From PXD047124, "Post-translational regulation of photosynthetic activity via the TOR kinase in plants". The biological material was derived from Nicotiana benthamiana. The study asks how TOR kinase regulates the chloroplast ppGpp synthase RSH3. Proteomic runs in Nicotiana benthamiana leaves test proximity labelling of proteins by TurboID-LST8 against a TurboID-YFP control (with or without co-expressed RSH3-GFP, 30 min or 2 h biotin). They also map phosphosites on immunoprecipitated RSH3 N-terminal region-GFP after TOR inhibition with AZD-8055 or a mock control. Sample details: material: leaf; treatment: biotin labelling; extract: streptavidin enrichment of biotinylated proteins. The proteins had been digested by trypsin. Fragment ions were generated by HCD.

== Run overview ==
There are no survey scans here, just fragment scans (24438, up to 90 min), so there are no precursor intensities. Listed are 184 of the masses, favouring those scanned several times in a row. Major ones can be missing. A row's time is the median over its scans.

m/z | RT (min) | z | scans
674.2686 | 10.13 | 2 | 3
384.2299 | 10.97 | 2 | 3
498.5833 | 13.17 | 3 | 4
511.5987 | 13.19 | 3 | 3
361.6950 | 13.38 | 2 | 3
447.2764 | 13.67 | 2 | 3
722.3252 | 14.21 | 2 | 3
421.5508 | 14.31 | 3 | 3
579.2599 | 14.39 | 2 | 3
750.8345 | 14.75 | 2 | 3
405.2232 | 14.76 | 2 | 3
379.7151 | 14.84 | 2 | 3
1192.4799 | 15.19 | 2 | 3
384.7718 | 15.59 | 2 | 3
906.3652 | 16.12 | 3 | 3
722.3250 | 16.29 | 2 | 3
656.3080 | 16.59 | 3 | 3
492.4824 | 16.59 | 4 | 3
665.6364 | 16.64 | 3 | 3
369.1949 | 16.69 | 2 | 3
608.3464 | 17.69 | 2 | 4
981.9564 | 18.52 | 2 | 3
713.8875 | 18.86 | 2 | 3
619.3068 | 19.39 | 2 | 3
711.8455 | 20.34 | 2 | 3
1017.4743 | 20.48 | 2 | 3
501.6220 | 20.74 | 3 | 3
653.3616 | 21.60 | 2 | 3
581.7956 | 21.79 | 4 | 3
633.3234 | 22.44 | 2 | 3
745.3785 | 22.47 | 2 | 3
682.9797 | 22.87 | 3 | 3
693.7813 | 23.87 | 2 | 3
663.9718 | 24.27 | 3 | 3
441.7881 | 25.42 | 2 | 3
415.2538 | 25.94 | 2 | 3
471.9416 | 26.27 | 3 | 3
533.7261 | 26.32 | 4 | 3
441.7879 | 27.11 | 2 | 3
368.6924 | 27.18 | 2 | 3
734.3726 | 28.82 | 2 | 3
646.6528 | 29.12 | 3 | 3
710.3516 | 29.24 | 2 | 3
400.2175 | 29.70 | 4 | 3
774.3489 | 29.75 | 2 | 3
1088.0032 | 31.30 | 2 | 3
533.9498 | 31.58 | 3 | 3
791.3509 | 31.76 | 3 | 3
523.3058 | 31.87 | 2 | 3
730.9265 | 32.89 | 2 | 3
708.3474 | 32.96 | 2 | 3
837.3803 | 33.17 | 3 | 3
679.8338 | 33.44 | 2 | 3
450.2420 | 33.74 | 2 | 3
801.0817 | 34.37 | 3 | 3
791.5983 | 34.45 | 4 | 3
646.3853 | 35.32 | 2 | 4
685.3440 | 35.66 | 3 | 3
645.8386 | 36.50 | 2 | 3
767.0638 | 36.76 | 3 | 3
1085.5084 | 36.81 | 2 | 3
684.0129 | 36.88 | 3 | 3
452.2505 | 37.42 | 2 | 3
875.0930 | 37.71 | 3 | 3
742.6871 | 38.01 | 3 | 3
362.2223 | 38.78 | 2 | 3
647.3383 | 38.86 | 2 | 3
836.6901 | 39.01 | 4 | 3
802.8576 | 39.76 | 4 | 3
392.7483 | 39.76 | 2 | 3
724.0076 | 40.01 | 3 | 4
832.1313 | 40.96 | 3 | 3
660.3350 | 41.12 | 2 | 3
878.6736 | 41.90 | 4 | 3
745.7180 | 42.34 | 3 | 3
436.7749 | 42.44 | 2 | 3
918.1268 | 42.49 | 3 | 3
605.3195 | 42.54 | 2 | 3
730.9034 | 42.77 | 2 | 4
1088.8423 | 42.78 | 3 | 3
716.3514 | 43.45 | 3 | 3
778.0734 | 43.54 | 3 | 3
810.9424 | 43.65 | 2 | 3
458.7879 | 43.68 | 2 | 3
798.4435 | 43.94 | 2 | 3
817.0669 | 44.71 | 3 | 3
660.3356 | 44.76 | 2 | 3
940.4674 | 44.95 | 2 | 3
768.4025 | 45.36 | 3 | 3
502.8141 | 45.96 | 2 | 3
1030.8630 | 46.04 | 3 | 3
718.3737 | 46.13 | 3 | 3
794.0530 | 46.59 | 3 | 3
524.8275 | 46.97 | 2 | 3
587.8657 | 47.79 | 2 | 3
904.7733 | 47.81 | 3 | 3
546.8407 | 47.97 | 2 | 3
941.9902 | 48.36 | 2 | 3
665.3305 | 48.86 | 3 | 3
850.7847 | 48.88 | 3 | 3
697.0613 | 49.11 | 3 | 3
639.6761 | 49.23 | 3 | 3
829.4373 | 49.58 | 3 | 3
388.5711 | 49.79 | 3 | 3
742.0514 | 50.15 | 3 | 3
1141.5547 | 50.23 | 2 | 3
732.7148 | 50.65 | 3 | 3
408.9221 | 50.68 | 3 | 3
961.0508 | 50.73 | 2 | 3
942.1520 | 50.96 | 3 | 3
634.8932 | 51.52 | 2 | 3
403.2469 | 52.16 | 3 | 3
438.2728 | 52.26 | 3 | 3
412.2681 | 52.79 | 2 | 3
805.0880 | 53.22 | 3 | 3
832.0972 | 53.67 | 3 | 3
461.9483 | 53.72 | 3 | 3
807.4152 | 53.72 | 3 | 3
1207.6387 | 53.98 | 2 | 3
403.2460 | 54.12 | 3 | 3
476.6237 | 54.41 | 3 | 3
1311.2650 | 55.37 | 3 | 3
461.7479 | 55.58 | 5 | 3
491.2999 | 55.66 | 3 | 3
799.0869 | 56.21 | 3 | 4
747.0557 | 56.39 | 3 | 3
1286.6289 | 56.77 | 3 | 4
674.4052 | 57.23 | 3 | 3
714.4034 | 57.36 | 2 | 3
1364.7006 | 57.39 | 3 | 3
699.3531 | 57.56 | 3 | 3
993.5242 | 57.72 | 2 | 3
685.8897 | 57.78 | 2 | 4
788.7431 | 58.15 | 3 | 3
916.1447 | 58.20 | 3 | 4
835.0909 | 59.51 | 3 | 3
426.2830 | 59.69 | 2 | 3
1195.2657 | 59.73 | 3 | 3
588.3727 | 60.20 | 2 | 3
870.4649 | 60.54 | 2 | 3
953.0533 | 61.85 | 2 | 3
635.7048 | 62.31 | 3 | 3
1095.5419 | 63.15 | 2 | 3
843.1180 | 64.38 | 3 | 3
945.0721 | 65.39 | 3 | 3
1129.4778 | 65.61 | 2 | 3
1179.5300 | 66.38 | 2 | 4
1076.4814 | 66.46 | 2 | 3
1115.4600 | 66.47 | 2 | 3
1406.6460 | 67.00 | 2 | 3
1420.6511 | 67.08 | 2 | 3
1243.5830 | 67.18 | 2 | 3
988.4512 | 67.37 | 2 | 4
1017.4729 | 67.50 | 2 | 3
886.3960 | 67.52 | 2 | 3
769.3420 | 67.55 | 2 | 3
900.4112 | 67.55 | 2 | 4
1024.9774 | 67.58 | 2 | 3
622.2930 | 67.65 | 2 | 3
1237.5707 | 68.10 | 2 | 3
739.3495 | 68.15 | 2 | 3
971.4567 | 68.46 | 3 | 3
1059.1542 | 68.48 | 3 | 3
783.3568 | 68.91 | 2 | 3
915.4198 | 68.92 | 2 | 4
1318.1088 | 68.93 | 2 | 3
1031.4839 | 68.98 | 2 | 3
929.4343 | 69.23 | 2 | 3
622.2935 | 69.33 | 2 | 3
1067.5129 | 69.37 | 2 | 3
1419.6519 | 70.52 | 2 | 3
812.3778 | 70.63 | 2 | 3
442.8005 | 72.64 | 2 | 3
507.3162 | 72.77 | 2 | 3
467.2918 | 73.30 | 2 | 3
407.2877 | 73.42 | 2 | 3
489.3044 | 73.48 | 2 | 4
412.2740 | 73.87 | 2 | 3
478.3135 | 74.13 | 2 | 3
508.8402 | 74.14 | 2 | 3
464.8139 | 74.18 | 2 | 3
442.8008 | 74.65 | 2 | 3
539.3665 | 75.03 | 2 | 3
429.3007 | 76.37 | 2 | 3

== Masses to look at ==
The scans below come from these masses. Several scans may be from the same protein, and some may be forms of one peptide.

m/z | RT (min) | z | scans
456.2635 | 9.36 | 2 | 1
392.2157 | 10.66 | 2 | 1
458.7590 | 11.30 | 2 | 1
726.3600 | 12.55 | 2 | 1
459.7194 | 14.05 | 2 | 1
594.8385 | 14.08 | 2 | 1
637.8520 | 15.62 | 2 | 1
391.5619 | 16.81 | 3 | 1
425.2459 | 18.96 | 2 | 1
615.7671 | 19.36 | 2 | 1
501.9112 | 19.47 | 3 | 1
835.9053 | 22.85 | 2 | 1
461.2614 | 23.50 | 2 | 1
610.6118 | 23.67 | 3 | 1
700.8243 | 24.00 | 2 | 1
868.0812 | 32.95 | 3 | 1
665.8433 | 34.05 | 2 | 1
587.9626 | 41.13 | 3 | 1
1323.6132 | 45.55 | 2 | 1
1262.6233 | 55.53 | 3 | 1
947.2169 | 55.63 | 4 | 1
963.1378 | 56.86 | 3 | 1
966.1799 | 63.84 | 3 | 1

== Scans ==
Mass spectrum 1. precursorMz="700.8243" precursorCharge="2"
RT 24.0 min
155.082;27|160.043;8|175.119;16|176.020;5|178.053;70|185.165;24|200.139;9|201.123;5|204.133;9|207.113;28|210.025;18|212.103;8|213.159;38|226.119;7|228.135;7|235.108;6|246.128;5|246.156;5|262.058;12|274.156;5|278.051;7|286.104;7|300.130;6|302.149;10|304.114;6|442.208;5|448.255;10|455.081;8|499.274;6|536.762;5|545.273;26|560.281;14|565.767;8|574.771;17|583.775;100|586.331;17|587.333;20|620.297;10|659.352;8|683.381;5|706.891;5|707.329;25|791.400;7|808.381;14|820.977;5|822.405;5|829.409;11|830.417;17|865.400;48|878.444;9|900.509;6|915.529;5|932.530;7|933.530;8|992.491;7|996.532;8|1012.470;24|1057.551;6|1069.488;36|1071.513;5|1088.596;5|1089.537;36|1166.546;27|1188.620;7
Annotated peaks: 583.775 [y12++] | 865.400 [y9] | 1069.488 [y11] | 207.113 [a2] | 1166.546 [y12] | 155.082 [int(PG)] | 545.273 [y5-H2O] | 707.329 [y7] | 1012.470 [y10] | 574.771 [y12-H2O++] | 175.119 [y1] | 808.381 [y8] | 302.149 [int(FPG)] | 448.255 [y4] | 620.297 [y6] | 235.108 [b2] | 246.156 [y2]
Candidates:
1. SFPGFGTSGDTTAR, probability 99%
Protein: Endochitinase B (CHN50, P24091, Nicotiana tabacum) (or a close relative)

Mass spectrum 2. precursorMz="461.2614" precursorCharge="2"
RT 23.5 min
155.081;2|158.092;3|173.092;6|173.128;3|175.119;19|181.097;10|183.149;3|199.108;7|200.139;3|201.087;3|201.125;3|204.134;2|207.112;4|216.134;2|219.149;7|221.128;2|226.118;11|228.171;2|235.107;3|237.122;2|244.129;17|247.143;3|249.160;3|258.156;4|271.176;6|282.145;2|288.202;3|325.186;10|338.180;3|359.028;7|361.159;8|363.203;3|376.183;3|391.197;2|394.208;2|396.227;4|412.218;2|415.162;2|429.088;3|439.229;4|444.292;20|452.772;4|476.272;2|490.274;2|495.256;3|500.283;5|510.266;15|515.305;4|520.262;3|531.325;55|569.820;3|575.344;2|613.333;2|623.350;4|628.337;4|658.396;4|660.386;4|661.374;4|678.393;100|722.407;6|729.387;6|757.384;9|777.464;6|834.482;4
Annotated peaks: 678.393 [y6] | 531.325 [y5] | 444.292 [y4] | 175.119 [y1] | 244.129 [b3] | 226.118 [b3-H2O] | 219.149 [int(VF-CO)] | 271.176 [y2-NH3] | 777.464 [y7] | 729.387 [b8-H2O] | 834.482 [y8] | 660.386 [y6-H2O] | 207.112 [int(FS-CO)] | 235.107 [int(FS)] | 288.202 [y2] | 363.203 [a4] | 158.092 [y1-NH3] | 247.143 [int(VF)] | 391.197 [b4] | 216.134 [a3]
Candidates:
1. SGVFSGVIR, probability 99%
Protein: glucan endo-1,3-beta-D-glucosidase (LOC104218537, A0A1U7VY96, Nicotiana sylvestris)
Probably mixed in: TRLEQEIATYR/3 at m/z 460.58, with 258.156 [b2] | 338.180 [y2] | 439.229 [y3] | 500.283 [b4] | 510.266 [y4] | 623.350 [y5] | 628.337 [b5] | 757.384 [b6]

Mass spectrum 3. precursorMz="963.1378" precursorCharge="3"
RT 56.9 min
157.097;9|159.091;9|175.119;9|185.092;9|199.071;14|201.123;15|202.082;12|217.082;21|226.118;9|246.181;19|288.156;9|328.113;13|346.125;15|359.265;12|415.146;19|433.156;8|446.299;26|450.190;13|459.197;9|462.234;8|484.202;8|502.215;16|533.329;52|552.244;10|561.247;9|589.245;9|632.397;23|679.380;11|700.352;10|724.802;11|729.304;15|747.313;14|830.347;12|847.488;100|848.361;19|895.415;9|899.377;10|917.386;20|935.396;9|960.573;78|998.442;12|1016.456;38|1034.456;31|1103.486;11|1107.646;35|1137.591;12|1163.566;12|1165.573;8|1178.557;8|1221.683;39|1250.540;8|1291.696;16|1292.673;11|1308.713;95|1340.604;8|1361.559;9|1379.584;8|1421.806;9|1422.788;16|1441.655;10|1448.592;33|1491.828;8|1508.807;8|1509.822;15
Annotated peaks: 847.488 [y8] | 1308.713 [y12] | 960.573 [y9] | 533.329 [y5] | 1221.683 [y11] | 1016.456 [b11-H2O] | 1107.646 [y10] | 1448.592 [b15-H2O] | 1034.456 [b11] | 446.299 [y4] | 632.397 [y6] | 217.082 [int(SE)] | 917.386 [b10-H2O] | 246.181 [y2] | 848.361 [b9] | 502.215 [b5] | 1291.696 [y12-NH3] | 201.123 [int(SI)] | 729.304 [b8-H2O] | 346.125 [int(SEE)] | 199.071 [int(SE-H2O)] | 747.313 [b8] | 328.113 [int(SEE-H2O)] | 830.347 [b9-H2O] | 202.082 [int(SN)] | 359.265 [y3] | 1103.486 [b12-H2O] | 1421.806 [y13] | 157.097 [a2] | 288.156 [int(TSV)] | 935.396 [b10] | 185.092 [b2] | 589.245 [b6] | 1361.559 [b14-H2O] | 561.247 [a6] | 484.202 [b5-H2O] | 1250.540 [b13] | 433.156 [int(SEES)] | 1379.584 [b14] | 462.234 [int(ISNF)]
Candidates:
1. SPSETSSATSVSEESISNFISQVSSLVK, probability 75%

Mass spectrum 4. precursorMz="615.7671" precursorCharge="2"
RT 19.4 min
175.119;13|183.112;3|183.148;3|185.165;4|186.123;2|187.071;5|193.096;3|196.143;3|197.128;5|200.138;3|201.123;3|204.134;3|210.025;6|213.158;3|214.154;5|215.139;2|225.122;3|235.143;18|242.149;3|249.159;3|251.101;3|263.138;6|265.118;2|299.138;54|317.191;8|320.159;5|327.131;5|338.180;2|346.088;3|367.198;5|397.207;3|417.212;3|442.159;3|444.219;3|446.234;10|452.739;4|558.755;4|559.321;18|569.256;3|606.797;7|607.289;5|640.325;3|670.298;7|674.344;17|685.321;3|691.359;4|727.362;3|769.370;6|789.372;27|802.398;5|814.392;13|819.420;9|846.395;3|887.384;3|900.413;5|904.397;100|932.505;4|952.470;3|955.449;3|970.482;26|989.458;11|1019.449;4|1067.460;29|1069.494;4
Annotated peaks: 904.397 [y8] | 299.138 [a2] | 1067.460 [y9] | 789.372 [y7] | 559.321 [y5] | 674.344 [y6] | 175.119 [y1] | 446.234 [y4] | 317.191 [y3] | 327.131 [b2] | 442.159 [b3] | 346.088 [int(DDD)]
Candidates:
1. YYDDDLEAAR, probability 99%
Protein: Uncharacterized protein isoform X1 (LOC107787735, A0A1S3ZKQ5, Nicotiana tabacum)

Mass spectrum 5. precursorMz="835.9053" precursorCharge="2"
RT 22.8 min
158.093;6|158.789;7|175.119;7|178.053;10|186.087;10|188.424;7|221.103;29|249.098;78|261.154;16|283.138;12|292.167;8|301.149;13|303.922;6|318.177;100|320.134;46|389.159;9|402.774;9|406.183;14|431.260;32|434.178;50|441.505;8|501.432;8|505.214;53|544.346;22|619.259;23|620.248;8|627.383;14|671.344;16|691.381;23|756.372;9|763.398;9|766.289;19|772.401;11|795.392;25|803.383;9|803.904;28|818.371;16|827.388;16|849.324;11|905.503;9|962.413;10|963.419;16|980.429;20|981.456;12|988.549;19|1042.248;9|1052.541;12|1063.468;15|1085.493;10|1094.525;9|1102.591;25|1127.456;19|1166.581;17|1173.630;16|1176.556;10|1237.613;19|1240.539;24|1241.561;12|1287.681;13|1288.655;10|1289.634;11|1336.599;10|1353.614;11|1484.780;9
Annotated peaks: 318.177 [y3] | 249.098 [b2] | 505.214 [b5] | 434.178 [b4] | 320.134 [b3] | 431.260 [y4] | 221.103 [a2] | 803.904 [precursor-CH4SO++] | 1102.591 [y10-CH4SO] | 1240.539 [b11] | 691.381 [y6] | 619.259 [b6] | 544.346 [y5] | 980.429 [b9] | 1127.456 [b10] | 1237.613 [y11] | 988.549 [y9-CH4SO] | 766.289 [b7] | 1166.581 [y10] | 1173.630 [y11-CH4SO] | 827.388 [precursor-NH3++] | 261.154 [y2] | 406.183 [a4] | 627.383 [y6-CH4SO] | 301.149 [y3-NH3] | 1052.541 [y9] | 849.324 [b8-H2O] | 1353.614 [b12] | 186.087 [int(AN)] | 962.413 [b9-H2O] | 1336.599 [b12-NH3] | 905.503 [y8] | 158.093 [int(AN-CO)]
Candidates:
1. (-17.03)-QHANANM(+15.99)TIM(+15.99)LIGNK, probability 99%
Protein: Ras-related protein RABB1c (LOC104223294, A0A1U7WED8, Nicotiana sylvestris)

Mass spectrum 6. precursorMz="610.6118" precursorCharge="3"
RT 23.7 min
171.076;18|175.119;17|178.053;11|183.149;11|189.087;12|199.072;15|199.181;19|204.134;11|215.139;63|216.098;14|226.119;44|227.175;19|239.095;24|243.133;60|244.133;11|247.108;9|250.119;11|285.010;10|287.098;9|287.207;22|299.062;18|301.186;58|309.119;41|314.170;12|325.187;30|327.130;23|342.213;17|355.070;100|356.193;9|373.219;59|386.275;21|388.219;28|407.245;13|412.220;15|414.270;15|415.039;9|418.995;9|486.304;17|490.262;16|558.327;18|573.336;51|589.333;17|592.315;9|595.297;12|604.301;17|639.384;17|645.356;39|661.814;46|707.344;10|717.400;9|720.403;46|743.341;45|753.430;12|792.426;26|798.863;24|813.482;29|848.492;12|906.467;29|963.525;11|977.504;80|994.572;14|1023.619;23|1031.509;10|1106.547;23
Annotated peaks: 373.219 [y3] | 573.336 [y5] | 661.814 [y11++] | 720.403 [y6] | 743.341 [y12++] | 798.863 [y13-NH3++] | 327.130 [b3-H2O] | 604.301 [y10++] | 175.119 [y1] | 486.304 [y4] | 199.072 [b2-H2O] | 848.492 [y7] | 189.087 [a2] | 595.297 [y10-H2O++] | 963.525 [y8] | 356.193 [y3-NH3]
Candidates:
1. ESQYDEDDKFSLPTR, probability 99%
Protein: Uncharacterized protein LOC104221652 (LOC104221652, A0A1U7W8S7, Nicotiana sylvestris)

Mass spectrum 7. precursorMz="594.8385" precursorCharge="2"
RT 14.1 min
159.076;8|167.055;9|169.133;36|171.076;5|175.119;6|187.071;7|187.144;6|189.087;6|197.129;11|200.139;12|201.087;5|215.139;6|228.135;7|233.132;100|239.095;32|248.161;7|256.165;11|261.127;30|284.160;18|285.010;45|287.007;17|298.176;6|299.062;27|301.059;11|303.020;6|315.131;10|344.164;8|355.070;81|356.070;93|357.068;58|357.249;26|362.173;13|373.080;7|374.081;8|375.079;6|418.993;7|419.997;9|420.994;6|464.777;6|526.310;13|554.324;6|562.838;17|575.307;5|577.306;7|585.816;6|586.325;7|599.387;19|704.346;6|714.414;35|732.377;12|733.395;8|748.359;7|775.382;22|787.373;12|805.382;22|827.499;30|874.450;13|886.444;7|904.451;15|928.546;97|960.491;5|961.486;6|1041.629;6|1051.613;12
Annotated peaks: 233.132 [a2] | 928.546 [y8] | 714.414 [y6] | 827.499 [y7] | 261.127 [b2] | 357.249 [y3] | 599.387 [y5] | 562.838 [precursor-CH4SO++] | 362.173 [b3] | 197.129 [b2-CH4SO] | 344.164 [b3-H2O] | 586.325 [precursor-NH3++] | 298.176 [b3-CH4SO] | 1041.629 [y9] | 464.777 [y8++]
Candidates:
1. M(+15.99)ITIDNKPIK, probability 99%
Protein: Ras-related protein RABB1c (LOC104223294, A0A1U7WED8, Nicotiana sylvestris)

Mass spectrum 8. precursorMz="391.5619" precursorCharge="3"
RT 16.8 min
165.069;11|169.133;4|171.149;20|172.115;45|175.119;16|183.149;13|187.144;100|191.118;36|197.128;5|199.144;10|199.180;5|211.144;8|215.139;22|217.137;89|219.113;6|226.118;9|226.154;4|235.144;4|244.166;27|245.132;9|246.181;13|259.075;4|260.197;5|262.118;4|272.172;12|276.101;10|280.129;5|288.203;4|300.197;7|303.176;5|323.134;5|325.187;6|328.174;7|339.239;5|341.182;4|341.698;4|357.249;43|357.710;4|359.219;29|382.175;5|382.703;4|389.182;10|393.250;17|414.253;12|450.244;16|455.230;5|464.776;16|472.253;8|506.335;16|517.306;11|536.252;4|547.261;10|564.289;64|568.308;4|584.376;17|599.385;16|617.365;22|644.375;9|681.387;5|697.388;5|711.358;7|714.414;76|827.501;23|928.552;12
Compared with scan 7, the neutral mass is about 16.00 Da lighter. Shared peaks include that scan's y3, y5, y6, y7, y8 and y8++. Moved by the same mass: scan 7's b2 to 245.132.
Annotated peaks: 217.137 [a2] | 714.414 [y6] | 357.249 [y3] | 827.501 [y7] | 599.385 [y5] | 464.776 [y8++] | 928.552 [y8] | 414.253 [y7++] | 245.132 [b2] | 300.197 [y5++] | 697.388 [y6-NH3] | 260.197 [y2] | 339.239 [y3-H2O] | 357.710 [y6++]
Candidates:
1. MITIDNKPIK, probability 99%
Protein: Ras-related protein RABB1c (LOC104223294, A0A1U7WED8, Nicotiana sylvestris)

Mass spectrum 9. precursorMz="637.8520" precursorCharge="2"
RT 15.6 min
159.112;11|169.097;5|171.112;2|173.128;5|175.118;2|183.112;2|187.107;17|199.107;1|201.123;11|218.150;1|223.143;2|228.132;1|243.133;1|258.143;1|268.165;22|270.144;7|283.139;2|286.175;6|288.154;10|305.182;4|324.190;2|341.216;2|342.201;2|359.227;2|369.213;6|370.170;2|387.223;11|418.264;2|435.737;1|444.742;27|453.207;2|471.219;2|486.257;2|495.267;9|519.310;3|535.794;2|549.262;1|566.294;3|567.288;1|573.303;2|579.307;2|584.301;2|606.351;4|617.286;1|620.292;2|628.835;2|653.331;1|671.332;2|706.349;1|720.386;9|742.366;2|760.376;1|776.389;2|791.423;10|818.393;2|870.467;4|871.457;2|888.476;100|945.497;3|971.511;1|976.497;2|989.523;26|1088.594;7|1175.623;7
Annotated peaks: 888.476 [y9] | 444.742 [y9++] | 989.523 [y10] | 268.165 [b3-H2O] | 187.107 [b2] | 201.123 [y2-NH3] | 387.223 [b4] | 159.112 [a2] | 791.423 [y8] | 288.154 [y3-NH3] | 495.267 [y10++] | 720.386 [y7] | 1088.594 [y11] | 270.144 [int(TPA)] | 1175.623 [y12] | 369.213 [b4-H2O] | 286.175 [b3] | 169.097 [b2-H2O] | 870.467 [y9-H2O] | 305.182 [y3] | 519.310 [y5] | 418.264 [y4] | 535.794 [y11-H2O++] | 486.257 [y10-H2O++] | 283.139 [int(PAN)] | 871.457 [y9-NH3] | 584.301 [int(PANSTL)] | 171.112 [int(TP-CO)] | 471.219 [int(PANST)] | 579.307 [y12-H2O++] | 359.227 [a4] | 370.170 [int(PANS)] | 218.150 [y2] | 971.511 [y10-H2O] | 199.107 [int(TP)] | 435.737 [y9-H2O++]
Candidates:
1. VSVTPANSTLSAK, probability 99%
Protein: Uncharacterized protein LOC104225093 (LOC104225093, A0A1U7WD41, Nicotiana sylvestris)

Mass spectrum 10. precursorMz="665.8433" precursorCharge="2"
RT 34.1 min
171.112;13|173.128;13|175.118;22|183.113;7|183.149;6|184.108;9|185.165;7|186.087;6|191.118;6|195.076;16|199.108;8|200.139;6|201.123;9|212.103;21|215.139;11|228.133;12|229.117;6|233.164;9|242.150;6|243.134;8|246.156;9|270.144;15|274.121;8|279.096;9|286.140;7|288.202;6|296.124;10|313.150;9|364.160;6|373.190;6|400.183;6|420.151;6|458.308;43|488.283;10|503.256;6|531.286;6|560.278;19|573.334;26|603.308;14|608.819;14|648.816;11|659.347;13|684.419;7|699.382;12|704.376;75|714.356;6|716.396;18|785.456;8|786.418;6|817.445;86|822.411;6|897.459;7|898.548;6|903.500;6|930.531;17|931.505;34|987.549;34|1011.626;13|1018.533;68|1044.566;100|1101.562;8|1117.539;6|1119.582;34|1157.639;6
Annotated peaks: 704.376 [y6] | 1018.533 [y9] | 458.308 [y4] | 931.505 [y8] | 1119.582 [y10] | 573.334 [y5] | 175.118 [y1] | 212.103 [b2] | 195.076 [b2-NH3] | 608.819 [y11++] | 171.112 [int(GL)] | 228.133 [int(NI)] | 296.124 [b3-NH3] | 184.108 [a2] | 313.150 [b3] | 199.108 [int(PT)] | 1101.562 [y10-H2O] | 286.140 [int(PTS)] | 288.202 [y2] | 200.139 [int(NI-CO)] | 400.183 [b4]
Candidates:
1. NPTSNIMDGLLR, probability 99%
Protein: Uncharacterized protein LOC104225093 (LOC104225093, A0A1U7WD41, Nicotiana sylvestris)
Probably mixed in: SSIGGLTLDELAR/2 at m/z 666.36, with 246.156 [y2] | 488.283 [y4] | 603.308 [y5] | 716.396 [y6] | 817.445 [y7] | 987.549 [y9] | 1044.566 [y10]

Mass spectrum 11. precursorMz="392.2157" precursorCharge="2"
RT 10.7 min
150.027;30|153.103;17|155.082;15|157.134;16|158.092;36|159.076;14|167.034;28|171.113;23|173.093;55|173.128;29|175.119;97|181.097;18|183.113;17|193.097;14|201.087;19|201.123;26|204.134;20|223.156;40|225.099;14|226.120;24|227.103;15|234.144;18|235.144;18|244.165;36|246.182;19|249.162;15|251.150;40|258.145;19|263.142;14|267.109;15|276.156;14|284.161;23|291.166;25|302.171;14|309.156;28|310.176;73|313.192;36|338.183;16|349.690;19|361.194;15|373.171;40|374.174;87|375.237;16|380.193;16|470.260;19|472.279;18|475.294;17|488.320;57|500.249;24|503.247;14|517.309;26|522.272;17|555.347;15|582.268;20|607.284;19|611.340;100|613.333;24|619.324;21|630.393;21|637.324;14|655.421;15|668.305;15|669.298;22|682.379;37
Annotated peaks: 611.340 [y5] | 310.176 [y2] | 173.093 [b2] | 682.379 [y6] | 155.082 [b2-H2O] | 637.324 [b6]
Candidates:
1. TASTIYK, probability 50%
Protein: Ras-related protein RABB1c (LOC104223294, A0A1U7WED8, Nicotiana sylvestris), if the peptide is right

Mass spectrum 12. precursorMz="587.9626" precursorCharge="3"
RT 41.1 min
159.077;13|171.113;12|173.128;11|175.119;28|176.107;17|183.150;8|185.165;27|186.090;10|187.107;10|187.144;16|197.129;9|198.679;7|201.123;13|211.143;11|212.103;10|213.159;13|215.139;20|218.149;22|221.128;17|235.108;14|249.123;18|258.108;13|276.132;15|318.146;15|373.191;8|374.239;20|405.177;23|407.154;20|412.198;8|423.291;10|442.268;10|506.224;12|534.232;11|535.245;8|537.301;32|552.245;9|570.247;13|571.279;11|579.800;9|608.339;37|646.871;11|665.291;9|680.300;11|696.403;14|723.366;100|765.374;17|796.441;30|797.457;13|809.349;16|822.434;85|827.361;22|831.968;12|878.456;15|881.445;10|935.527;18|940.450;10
Annotated peaks: 723.366 [y7] | 822.434 [y8] | 608.339 [y6] | 537.301 [y5] | 185.165 [int(IV-CO)] | 405.177 [b4-H2O] | 827.361 [b7] | 218.149 [y2] | 407.154 [int(DAYG)] | 374.239 [y4] | 249.123 [b2] | 221.128 [a2] | 809.349 [b7-H2O] | 276.132 [int(FQ)] | 318.146 [b3-H2O] | 235.108 [int(SF)] | 201.123 [y2-NH3] | 213.159 [int(IV)] | 258.108 [int(QE)] | 171.113 [int(VA)] | 680.300 [b6-H2O] | 552.245 [b5-H2O]
Candidates:
1. FTSSFQEIVDAYGVAK, probability 99%
Protein: V-type proton ATPase subunit a (LOC107799704, A0A1S4AP74, Nicotiana tabacum)

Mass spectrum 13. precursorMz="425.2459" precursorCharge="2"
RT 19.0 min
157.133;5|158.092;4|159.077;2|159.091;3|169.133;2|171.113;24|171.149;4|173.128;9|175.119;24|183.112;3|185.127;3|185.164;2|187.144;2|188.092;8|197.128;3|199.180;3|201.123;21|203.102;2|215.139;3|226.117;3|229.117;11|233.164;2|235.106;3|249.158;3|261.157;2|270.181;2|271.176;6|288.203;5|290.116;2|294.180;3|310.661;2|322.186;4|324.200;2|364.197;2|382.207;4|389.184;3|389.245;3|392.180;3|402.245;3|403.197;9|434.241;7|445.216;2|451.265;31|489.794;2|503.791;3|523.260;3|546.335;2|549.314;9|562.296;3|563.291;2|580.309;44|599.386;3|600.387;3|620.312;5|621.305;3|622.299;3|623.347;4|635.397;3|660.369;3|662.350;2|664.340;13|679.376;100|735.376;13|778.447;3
Annotated peaks: 679.376 [y5] | 580.309 [y4] | 451.265 [y3] | 175.119 [y1] | 171.113 [b2] | 201.123 [int(VE-CO)] | 229.117 [int(VE)] | 434.241 [y3-NH3] | 271.176 [y2-NH3] | 288.203 [y2] | 158.092 [y1-NH3] | 392.180 [int(VEY)] | 562.296 [y4-H2O] | 778.447 [y6] | 662.350 [y5-NH3] | 270.181 [b3]
Candidates:
1. AVVEYLR, probability 99%
Protein: Uncharacterized protein LOC104225093 (LOC104225093, A0A1U7WD41, Nicotiana sylvestris)
Probably mixed in: IADFGVAR/2 at m/z 424.74, with 185.127 [b2] | 402.245 [y4] | 549.314 [y5] | 664.340 [y6] | 735.376 [y7]

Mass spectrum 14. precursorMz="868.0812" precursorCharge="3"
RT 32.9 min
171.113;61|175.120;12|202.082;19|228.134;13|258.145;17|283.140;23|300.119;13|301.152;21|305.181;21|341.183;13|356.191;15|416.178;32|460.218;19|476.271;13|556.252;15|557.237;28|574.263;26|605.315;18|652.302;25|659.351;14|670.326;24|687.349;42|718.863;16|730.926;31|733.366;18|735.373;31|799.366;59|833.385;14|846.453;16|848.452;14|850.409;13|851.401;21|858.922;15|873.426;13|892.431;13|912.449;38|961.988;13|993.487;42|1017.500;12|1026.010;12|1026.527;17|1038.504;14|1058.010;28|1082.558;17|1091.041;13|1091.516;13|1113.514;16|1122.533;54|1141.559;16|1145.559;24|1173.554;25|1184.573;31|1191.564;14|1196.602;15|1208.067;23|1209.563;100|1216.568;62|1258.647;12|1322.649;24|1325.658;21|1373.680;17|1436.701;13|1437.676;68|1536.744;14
Annotated peaks: 1216.568 [y22++] | 171.113 [b2] | 799.366 [y7] | 1122.533 [y20++] | 993.487 [y18++] | 912.449 [y8] | 735.373 [y7-CH4SO] | 1184.573 [y22-CH4SO++] | 1058.010 [y19++] | 652.302 [y6] | 1208.067 [y22-NH3++] | 305.181 [y3] | 258.145 [b3] | 1082.558 [y10] | 1113.514 [y20-H2O++] | 718.863 [y13-NH3++] | 1196.602 [y11] | 848.452 [y8-CH4SO] | 1436.701 [y13-NH3] | 341.183 [b4-H2O] | 1026.010 [y19-CH4SO++]
Candidates:
1. AVSTEEGEQFAKENGLIFM(+15.99)EASAK, probability 99%
Protein: Ras-related protein RABB1c (LOC104223294, A0A1U7WED8, Nicotiana sylvestris)

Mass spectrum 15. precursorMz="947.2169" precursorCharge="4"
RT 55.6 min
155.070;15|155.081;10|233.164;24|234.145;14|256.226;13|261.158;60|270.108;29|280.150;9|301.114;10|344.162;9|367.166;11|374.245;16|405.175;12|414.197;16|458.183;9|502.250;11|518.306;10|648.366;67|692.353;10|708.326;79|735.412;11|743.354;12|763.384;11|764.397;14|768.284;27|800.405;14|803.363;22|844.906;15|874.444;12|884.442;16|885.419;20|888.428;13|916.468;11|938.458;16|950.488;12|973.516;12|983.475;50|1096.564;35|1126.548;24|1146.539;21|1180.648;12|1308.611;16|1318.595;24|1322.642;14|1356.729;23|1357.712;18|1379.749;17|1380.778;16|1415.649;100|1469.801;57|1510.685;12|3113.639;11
Annotated peaks: 1415.649 [y13] | 708.326 [y13++] | 648.366 [y6] | 261.158 [b2] | 1469.801 [b13] | 983.475 [y9] | 270.108 [int(PDG)] | 1318.595 [y12] | 233.164 [a2] | 1356.729 [b12] | 1146.539 [y10] | 414.197 [int(LNGE)] | 374.245 [b3] | 234.145 [y2] | 735.412 [b13++] | 763.384 [y7] | 155.081 [int(PG)] | 301.114 [int(NGE)]
Candidates:
1. IFLPDGLLDRSEIPEYLNGEVPGDYGYDPFGLSK, probability 90%
Protein: Chlorophyll a-b binding protein, chloroplastic (LOC104230300, A0A1U7WVM1, Nicotiana sylvestris)

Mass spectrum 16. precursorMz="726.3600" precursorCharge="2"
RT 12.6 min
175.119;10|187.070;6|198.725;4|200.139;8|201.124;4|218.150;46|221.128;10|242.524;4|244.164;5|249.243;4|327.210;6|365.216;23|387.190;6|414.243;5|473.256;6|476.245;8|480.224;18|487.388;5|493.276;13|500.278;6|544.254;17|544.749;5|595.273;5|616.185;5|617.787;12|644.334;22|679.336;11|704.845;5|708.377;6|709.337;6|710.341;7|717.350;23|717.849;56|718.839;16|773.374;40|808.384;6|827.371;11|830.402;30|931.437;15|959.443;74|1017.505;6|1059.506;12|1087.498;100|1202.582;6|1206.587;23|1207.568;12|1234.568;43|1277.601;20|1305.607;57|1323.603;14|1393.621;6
Annotated peaks: 1087.498 [b10] | 959.443 [b9] | 1305.607 [b12] | 717.849 [precursor-NH3++] | 218.150 [y2] | 1234.568 [b11] | 773.374 [b7] | 830.402 [b8] | 365.216 [y3] | 717.350 [precursor-H2O++] | 644.334 [b6] | 1277.601 [y12-H2O] | 480.224 [b9++] | 544.254 [b10++] | 493.276 [y4] | 617.787 [b11++] | 1059.506 [a10] | 679.336 [y6] | 476.245 [y4-NH3] | 200.139 [y2-H2O] | 187.070 [int(EG)] | 327.210 [b3] | 808.384 [y7] | 387.190 [b7++] | 414.243 [b4] | 201.124 [y2-NH3]
Candidates:
1. RAVSTEEGEQFAK, probability 99%
Protein: Ras-related protein RABB1c (LOC104223294, A0A1U7WED8, Nicotiana sylvestris)

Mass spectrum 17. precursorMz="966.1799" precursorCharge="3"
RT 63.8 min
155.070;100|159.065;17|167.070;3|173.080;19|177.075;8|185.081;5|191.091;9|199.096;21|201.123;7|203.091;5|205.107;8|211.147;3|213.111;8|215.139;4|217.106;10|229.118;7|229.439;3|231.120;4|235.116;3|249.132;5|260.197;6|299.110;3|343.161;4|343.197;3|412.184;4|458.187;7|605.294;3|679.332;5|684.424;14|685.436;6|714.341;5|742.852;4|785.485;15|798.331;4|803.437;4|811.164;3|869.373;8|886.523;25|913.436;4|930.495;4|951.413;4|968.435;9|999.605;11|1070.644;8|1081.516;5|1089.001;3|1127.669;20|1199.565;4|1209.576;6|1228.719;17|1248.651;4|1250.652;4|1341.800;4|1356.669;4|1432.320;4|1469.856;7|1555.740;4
Annotated peaks: 886.523 [y8] | 1127.669 [y11] | 1228.719 [y12] | 785.485 [y7] | 684.424 [y6] | 999.605 [y9] | 968.435 [b9] | 1070.644 [y10] | 869.373 [b8] | 1469.856 [y15] | 229.118 [b2] | 458.187 [b4] | 201.123 [a2] | 260.197 [y2] | 1209.576 [b12] | 1081.516 [b10] | 1341.800 [y13] | 798.331 [b7] | 951.413 [b9-NH3] | 1555.740 [b16] | 343.161 [b3] | 412.184 [int(PENA)] | 215.139 [int(LT)] | 343.197 [int(GALT)]
Candidates:
1. DLNDPENAVIGAFAGALTGAITTPLDVIK, probability 99%
Protein: S-adenosylmethionine carrier 1, chloroplastic/mitochondrial isoform X1 (LOC104239179, A0A1U7XMC8, Nicotiana sylvestris)

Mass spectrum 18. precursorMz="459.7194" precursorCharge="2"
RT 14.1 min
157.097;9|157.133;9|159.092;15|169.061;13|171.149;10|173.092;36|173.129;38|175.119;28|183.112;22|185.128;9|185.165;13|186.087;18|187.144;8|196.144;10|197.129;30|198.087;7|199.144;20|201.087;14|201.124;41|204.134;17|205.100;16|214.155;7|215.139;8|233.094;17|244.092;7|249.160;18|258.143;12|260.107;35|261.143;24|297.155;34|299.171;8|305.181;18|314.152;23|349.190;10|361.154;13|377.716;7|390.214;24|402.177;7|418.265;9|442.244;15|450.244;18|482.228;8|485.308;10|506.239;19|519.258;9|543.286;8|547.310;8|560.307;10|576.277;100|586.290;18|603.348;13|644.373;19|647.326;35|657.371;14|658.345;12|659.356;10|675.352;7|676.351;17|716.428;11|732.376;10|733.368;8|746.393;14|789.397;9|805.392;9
Annotated peaks: 576.277 [y5] | 390.214 [y3] | 159.092 [imm. W] | 169.061 [b2-H2O] | 732.376 [y7] | 519.258 [y4] | 789.397 [y8] | 675.352 [y6] | 244.092 [b3]
Candidates:
1. EGGVGEGWK, probability 99%
Protein: glucan endo-1,3-beta-D-glucosidase (LOC104218537, A0A1U7VY96, Nicotiana sylvestris)

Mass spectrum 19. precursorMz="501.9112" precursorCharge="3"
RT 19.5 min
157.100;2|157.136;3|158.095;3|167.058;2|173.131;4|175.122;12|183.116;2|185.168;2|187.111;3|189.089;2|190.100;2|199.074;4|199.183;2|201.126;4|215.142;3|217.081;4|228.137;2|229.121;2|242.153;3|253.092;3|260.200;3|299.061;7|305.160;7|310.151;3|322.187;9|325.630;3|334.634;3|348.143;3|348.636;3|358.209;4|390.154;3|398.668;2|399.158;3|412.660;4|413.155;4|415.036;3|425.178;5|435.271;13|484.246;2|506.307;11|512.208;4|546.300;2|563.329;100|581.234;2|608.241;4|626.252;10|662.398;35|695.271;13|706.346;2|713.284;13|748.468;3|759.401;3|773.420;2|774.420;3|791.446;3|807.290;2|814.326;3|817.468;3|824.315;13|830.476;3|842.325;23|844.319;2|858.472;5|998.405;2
Annotated peaks: 563.329 [y5] | 662.398 [y6] | 842.325 [b8] | 713.284 [b7] | 695.271 [b7-H2O] | 824.315 [b8-H2O] | 435.271 [y3] | 506.307 [y4] | 626.252 [b6] | 322.187 [y2] | 305.160 [y2-NH3] | 425.178 [b4] | 608.241 [b6-H2O] | 412.660 [b8-H2O++] | 512.208 [b5] | 413.155 [b8-NH3++] | 217.081 [int(SE)] | 791.446 [y7] | 253.092 [int(HD)] | 310.151 [b3] | 348.636 [b7-NH3++] | 814.326 [a8] | 774.420 [y7-NH3] | 348.143 [b7-H2O++] | 546.300 [y5-NH3]
Candidates:
1. ATHDSNSEVGAIFR, probability 99%
Protein: V-type proton ATPase subunit a (LOC107799704, A0A1S4AP74, Nicotiana tabacum)

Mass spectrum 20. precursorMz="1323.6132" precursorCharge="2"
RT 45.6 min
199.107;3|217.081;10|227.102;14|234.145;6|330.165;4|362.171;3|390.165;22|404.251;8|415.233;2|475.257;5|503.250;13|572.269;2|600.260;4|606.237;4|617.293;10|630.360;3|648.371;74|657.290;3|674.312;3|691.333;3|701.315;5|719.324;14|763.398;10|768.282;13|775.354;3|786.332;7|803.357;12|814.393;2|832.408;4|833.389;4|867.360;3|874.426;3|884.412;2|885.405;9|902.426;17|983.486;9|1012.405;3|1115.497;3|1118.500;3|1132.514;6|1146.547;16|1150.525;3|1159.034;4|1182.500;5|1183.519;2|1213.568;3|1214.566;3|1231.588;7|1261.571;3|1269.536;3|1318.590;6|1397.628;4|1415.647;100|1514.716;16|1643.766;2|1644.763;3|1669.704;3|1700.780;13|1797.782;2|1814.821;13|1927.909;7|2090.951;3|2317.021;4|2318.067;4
Compared with scan 15, the neutral mass is about 1139.63 Da lighter. Recurring here: that scan's y2, y6, y7, y9, y10, y12 and y13. Shifted by that mass: that scan's b13 to 330.165 (b3 here).
Annotated peaks: 1415.647 [y13] | 648.371 [y6] | 390.165 [int(PEY)] | 1514.716 [y14] | 1146.547 [y10] | 719.324 [b6] | 227.102 [int(PE)] | 503.250 [int(IPEY)] | 1814.821 [y17] | 1700.780 [y16] | 763.398 [y7] | 617.293 [int(PEYLN)] | 217.081 [b2] | 983.486 [y9] | 404.251 [y4] | 1927.909 [y18] | 1231.588 [b11] | 1318.590 [y12] | 234.145 [y2] | 1132.514 [b10] | 701.315 [b6-H2O] | 1397.628 [y13-H2O] | 1159.034 [y21++] | 832.408 [b7] | 330.165 [b3] | 1214.566 [b11-NH3] | 1115.497 [b10-NH3] | 691.333 [a6] | 1150.525 [y21-NH3++] | 674.312 [int(PEYLNG)] | 1261.571 [y11] | 630.360 [y6-H2O] | 1213.568 [b11-H2O] | 199.107 [int(PE-CO)] | 1644.763 [y15 13C] | 814.393 [b7-H2O] | 1797.782 [y17-NH3] | 1643.766 [y15] | 415.233 [int(PFGL)]
Candidates:
1. SEIPEYLNGEVPGDYGYDPFGLSK, probability 99%
Protein: Chlorophyll a-b binding protein, chloroplastic (LOC104230300, A0A1U7WVM1, Nicotiana sylvestris)

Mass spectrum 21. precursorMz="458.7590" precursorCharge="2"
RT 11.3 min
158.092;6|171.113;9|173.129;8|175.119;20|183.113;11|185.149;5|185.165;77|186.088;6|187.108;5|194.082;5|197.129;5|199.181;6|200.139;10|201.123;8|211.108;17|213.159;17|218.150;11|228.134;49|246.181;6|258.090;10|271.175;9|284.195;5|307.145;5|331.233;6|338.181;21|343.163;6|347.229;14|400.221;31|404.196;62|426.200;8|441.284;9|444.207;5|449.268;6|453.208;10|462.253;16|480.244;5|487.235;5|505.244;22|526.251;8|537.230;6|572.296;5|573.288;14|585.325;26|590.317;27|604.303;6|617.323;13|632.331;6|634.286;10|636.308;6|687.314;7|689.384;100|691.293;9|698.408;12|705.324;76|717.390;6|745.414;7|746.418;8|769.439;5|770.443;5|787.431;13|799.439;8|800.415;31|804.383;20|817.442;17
Annotated peaks: 689.384 [y6] | 228.134 [b2] | 800.415 [y7-NH3] | 400.221 [y7-H2O++] | 590.317 [y5] | 817.442 [y7] | 211.108 [b2-NH3] | 462.253 [y4] | 347.229 [y3] | 573.288 [y5-NH3] | 200.139 [a2] | 799.439 [y7-H2O] | 343.163 [int(VQD)] | 246.181 [y2] | 444.207 [int(VQDT)]
Candidates:
1. VQVQDTVK, probability 99%
Protein: Uncharacterized protein LOC104225093 (LOC104225093, A0A1U7WD41, Nicotiana sylvestris)

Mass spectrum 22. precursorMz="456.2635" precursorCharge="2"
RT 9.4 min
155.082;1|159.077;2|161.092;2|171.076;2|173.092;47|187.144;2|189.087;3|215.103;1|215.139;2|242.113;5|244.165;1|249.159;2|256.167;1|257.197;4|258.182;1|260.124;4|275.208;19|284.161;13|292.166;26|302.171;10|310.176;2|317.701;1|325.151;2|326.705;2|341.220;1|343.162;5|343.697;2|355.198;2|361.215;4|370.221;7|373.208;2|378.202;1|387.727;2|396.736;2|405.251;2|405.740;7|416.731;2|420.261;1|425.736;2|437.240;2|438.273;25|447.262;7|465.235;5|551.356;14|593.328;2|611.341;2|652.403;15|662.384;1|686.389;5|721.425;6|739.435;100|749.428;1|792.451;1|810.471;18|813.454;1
Annotated peaks: 739.435 [y6] | 173.092 [b2] | 292.166 [int(YK)] | 438.273 [y3] | 275.208 [y2] | 810.471 [y7] | 652.403 [y5] | 551.356 [y4] | 284.161 [int(STI-H2O)] | 302.171 [int(STI)] | 370.221 [y6++] | 405.740 [y7++] | 447.262 [precursor-H2O++] | 721.425 [y6-H2O] | 242.113 [b3-H2O] | 465.235 [int(STIY)] | 343.162 [b4-H2O] | 260.124 [b3] | 257.197 [y2-H2O] | 361.215 [y6-H2O++] | 189.087 [int(ST)] | 187.144 [int(TI-CO)] | 161.092 [int(ST-CO)] | 159.077 [int(AS)] | 171.076 [int(ST-H2O)] | 215.139 [int(TI)] | 396.736 [y7-H2O++] | 326.705 [y5++] | 405.251 [int(IYK)] | 373.208 [int(ASTI)] | 155.082 [b2-H2O] | 378.202 [int(TIY)] | 317.701 [y5-H2O++] | 420.261 [y3-H2O] | 258.182 [y2-NH3]
Candidates:
1. TASTIYKK, probability 99%
Protein: Ras-related protein RABB1c (LOC104223294, A0A1U7WED8, Nicotiana sylvestris)

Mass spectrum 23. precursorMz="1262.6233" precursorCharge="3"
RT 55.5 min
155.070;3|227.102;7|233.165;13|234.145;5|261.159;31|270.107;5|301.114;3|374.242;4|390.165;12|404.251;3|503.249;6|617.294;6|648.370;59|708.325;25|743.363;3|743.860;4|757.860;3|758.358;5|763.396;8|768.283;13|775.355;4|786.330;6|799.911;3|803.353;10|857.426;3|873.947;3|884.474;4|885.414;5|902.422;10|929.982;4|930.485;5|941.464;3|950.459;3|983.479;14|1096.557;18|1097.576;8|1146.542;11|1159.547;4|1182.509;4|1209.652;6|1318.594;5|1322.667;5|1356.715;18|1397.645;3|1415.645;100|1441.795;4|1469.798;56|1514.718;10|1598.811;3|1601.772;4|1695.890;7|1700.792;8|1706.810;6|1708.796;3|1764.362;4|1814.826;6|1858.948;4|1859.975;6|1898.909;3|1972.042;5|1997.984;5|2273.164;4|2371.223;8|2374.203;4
The same neutral mass as scan 15, at another charge and at about the same time. Recurring here: scan 15's y2, y6, y7, y9, y10, y12, y13 and y13++.
Annotated peaks: 1415.645 [y13] | 648.370 [y6] | 1469.798 [b13] | 261.159 [b2] | 708.325 [y13++] | 1356.715 [b12] | 983.479 [y9] | 233.165 [a2] | 390.165 [int(PEY)] | 1146.542 [y10] | 1514.718 [y14] | 763.396 [y7] | 2371.223 [b21] | 1700.792 [y16] | 1695.890 [b15] | 227.102 [int(PE)] | 1209.652 [b11-H2O] | 1814.826 [y17] | 1706.810 [y31++] | 503.249 [int(IPEY)] | 617.294 [int(PEYLN)] | 930.485 [b16++ 13C] | 1972.042 [b17] | 270.107 [int(PDG)] | 234.145 [y2] | 758.358 [y14++ 13C] | 1318.594 [y12] | 1858.948 [b16] | 1441.795 [a13] | 929.982 [b16++] | 374.242 [b3] | 757.860 [y14++] | 301.114 [int(NGE)] | 404.251 [y4] | 1397.645 [y13-H2O]
Candidates:
1. IFLPDGLLDRSEIPEYLNGEVPGDYGYDPFGLSK, probability 99%
Protein: Chlorophyll a-b binding protein, chloroplastic (LOC104230300, A0A1U7WVM1, Nicotiana sylvestris)

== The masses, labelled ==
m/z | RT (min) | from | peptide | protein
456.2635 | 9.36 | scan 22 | TASTIYKK | Ras-related protein RABB1c (A0A1U7WED8)
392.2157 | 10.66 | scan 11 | TASTIYK (uncertain) | Ras-related protein RABB1c (A0A1U7WED8), if the peptide is right
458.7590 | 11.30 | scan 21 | VQVQDTVK | Uncharacterized protein LOC104225093 (A0A1U7WD41)
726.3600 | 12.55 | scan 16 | RAVSTEEGEQFAK | Ras-related protein RABB1c (A0A1U7WED8)
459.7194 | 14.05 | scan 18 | EGGVGEGWK | glucan endo-1,3-beta-D-glucosidase (A0A1U7VY96)
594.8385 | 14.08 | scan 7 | M(+15.99)ITIDNKPIK | Ras-related protein RABB1c (A0A1U7WED8)
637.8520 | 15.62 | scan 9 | VSVTPANSTLSAK | Uncharacterized protein LOC104225093 (A0A1U7WD41)
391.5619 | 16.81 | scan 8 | MITIDNKPIK | Ras-related protein RABB1c (A0A1U7WED8)
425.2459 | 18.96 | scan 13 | AVVEYLR | Uncharacterized protein LOC104225093 (A0A1U7WD41)
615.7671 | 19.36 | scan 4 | YYDDDLEAAR | Uncharacterized protein isoform X1 (A0A1S3ZKQ5)
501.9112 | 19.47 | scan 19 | ATHDSNSEVGAIFR | V-type proton ATPase subunit a (A0A1S4AP74)
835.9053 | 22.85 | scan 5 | (-17.03)-QHANANM(+15.99)TIM(+15.99)LIGNK | Ras-related protein RABB1c (A0A1U7WED8)
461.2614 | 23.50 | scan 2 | SGVFSGVIR | glucan endo-1,3-beta-D-glucosidase (A0A1U7VY96)
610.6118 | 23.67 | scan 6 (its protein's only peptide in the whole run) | ESQYDEDDKFSLPTR | Uncharacterized protein LOC104221652 (A0A1U7W8S7) (rests on one peptide)
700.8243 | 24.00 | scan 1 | SFPGFGTSGDTTAR | CHN50 (or a close relative)
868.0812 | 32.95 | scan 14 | AVSTEEGEQFAKENGLIFM(+15.99)EASAK | Ras-related protein RABB1c (A0A1U7WED8)
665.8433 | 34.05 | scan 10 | NPTSNIMDGLLR | Uncharacterized protein LOC104225093 (A0A1U7WD41)
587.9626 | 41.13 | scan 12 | FTSSFQEIVDAYGVAK | V-type proton ATPase subunit a (A0A1S4AP74)
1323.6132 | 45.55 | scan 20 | SEIPEYLNGEVPGDYGYDPFGLSK | Chlorophyll a-b binding protein, chloroplastic (A0A1U7WVM1)
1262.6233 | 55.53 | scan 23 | IFLPDGLLDRSEIPEYLNGEVPGDYGYDPFGLSK | Chlorophyll a-b binding protein, chloroplastic (A0A1U7WVM1)
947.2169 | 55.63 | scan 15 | IFLPDGLLDRSEIPEYLNGEVPGDYGYDPFGLSK | Chlorophyll a-b binding protein, chloroplastic (A0A1U7WVM1)
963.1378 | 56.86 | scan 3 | SPSETSSATSVSEESISNFISQVSSLVK (uncertain) | -
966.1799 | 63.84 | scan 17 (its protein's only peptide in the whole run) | DLNDPENAVIGAFAGALTGAITTPLDVIK | S-adenosylmethionine carrier 1, chloroplastic/mitochondrial isoform X1 (A0A1U7XMC8) (rests on one peptide)

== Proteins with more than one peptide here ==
- Scans 2 and 18: 2 peptides of glucan endo-1,3-beta-D-glucosidase (LOC104218537, A0A1U7VY96, Nicotiana sylvestris). These scans cover residues 190-198 and 611-619 of its 681 residues.
- Scans 5, 7, 8, 14, 16 and 22: 5 peptides of Ras-related protein RABB1c (LOC104223294, A0A1U7WED8, Nicotiana sylvestris). These scans cover residues 47-56, 106-120, 127-151 and 163-170 of its 211 residues. Scan 11 may belong here too.
- Scans 9, 10, 13 and 21: 4 peptides of Uncharacterized protein LOC104225093 (LOC104225093, A0A1U7WD41, Nicotiana sylvestris). These scans cover residues 123-129, 490-510 and 548-559 of its 569 residues.
- Scans 12 and 19: 2 peptides of V-type proton ATPase subunit a (LOC107799704, A0A1S4AP74, Nicotiana tabacum). These scans cover residues 363-376 and 393-408 of its 819 residues.
- Scans 15, 20 and 23: 2 peptides of Chlorophyll a-b binding protein, chloroplastic (LOC104230300, A0A1U7WVM1, Nicotiana sylvestris). These scans cover residues 74-107 of its 285 residues.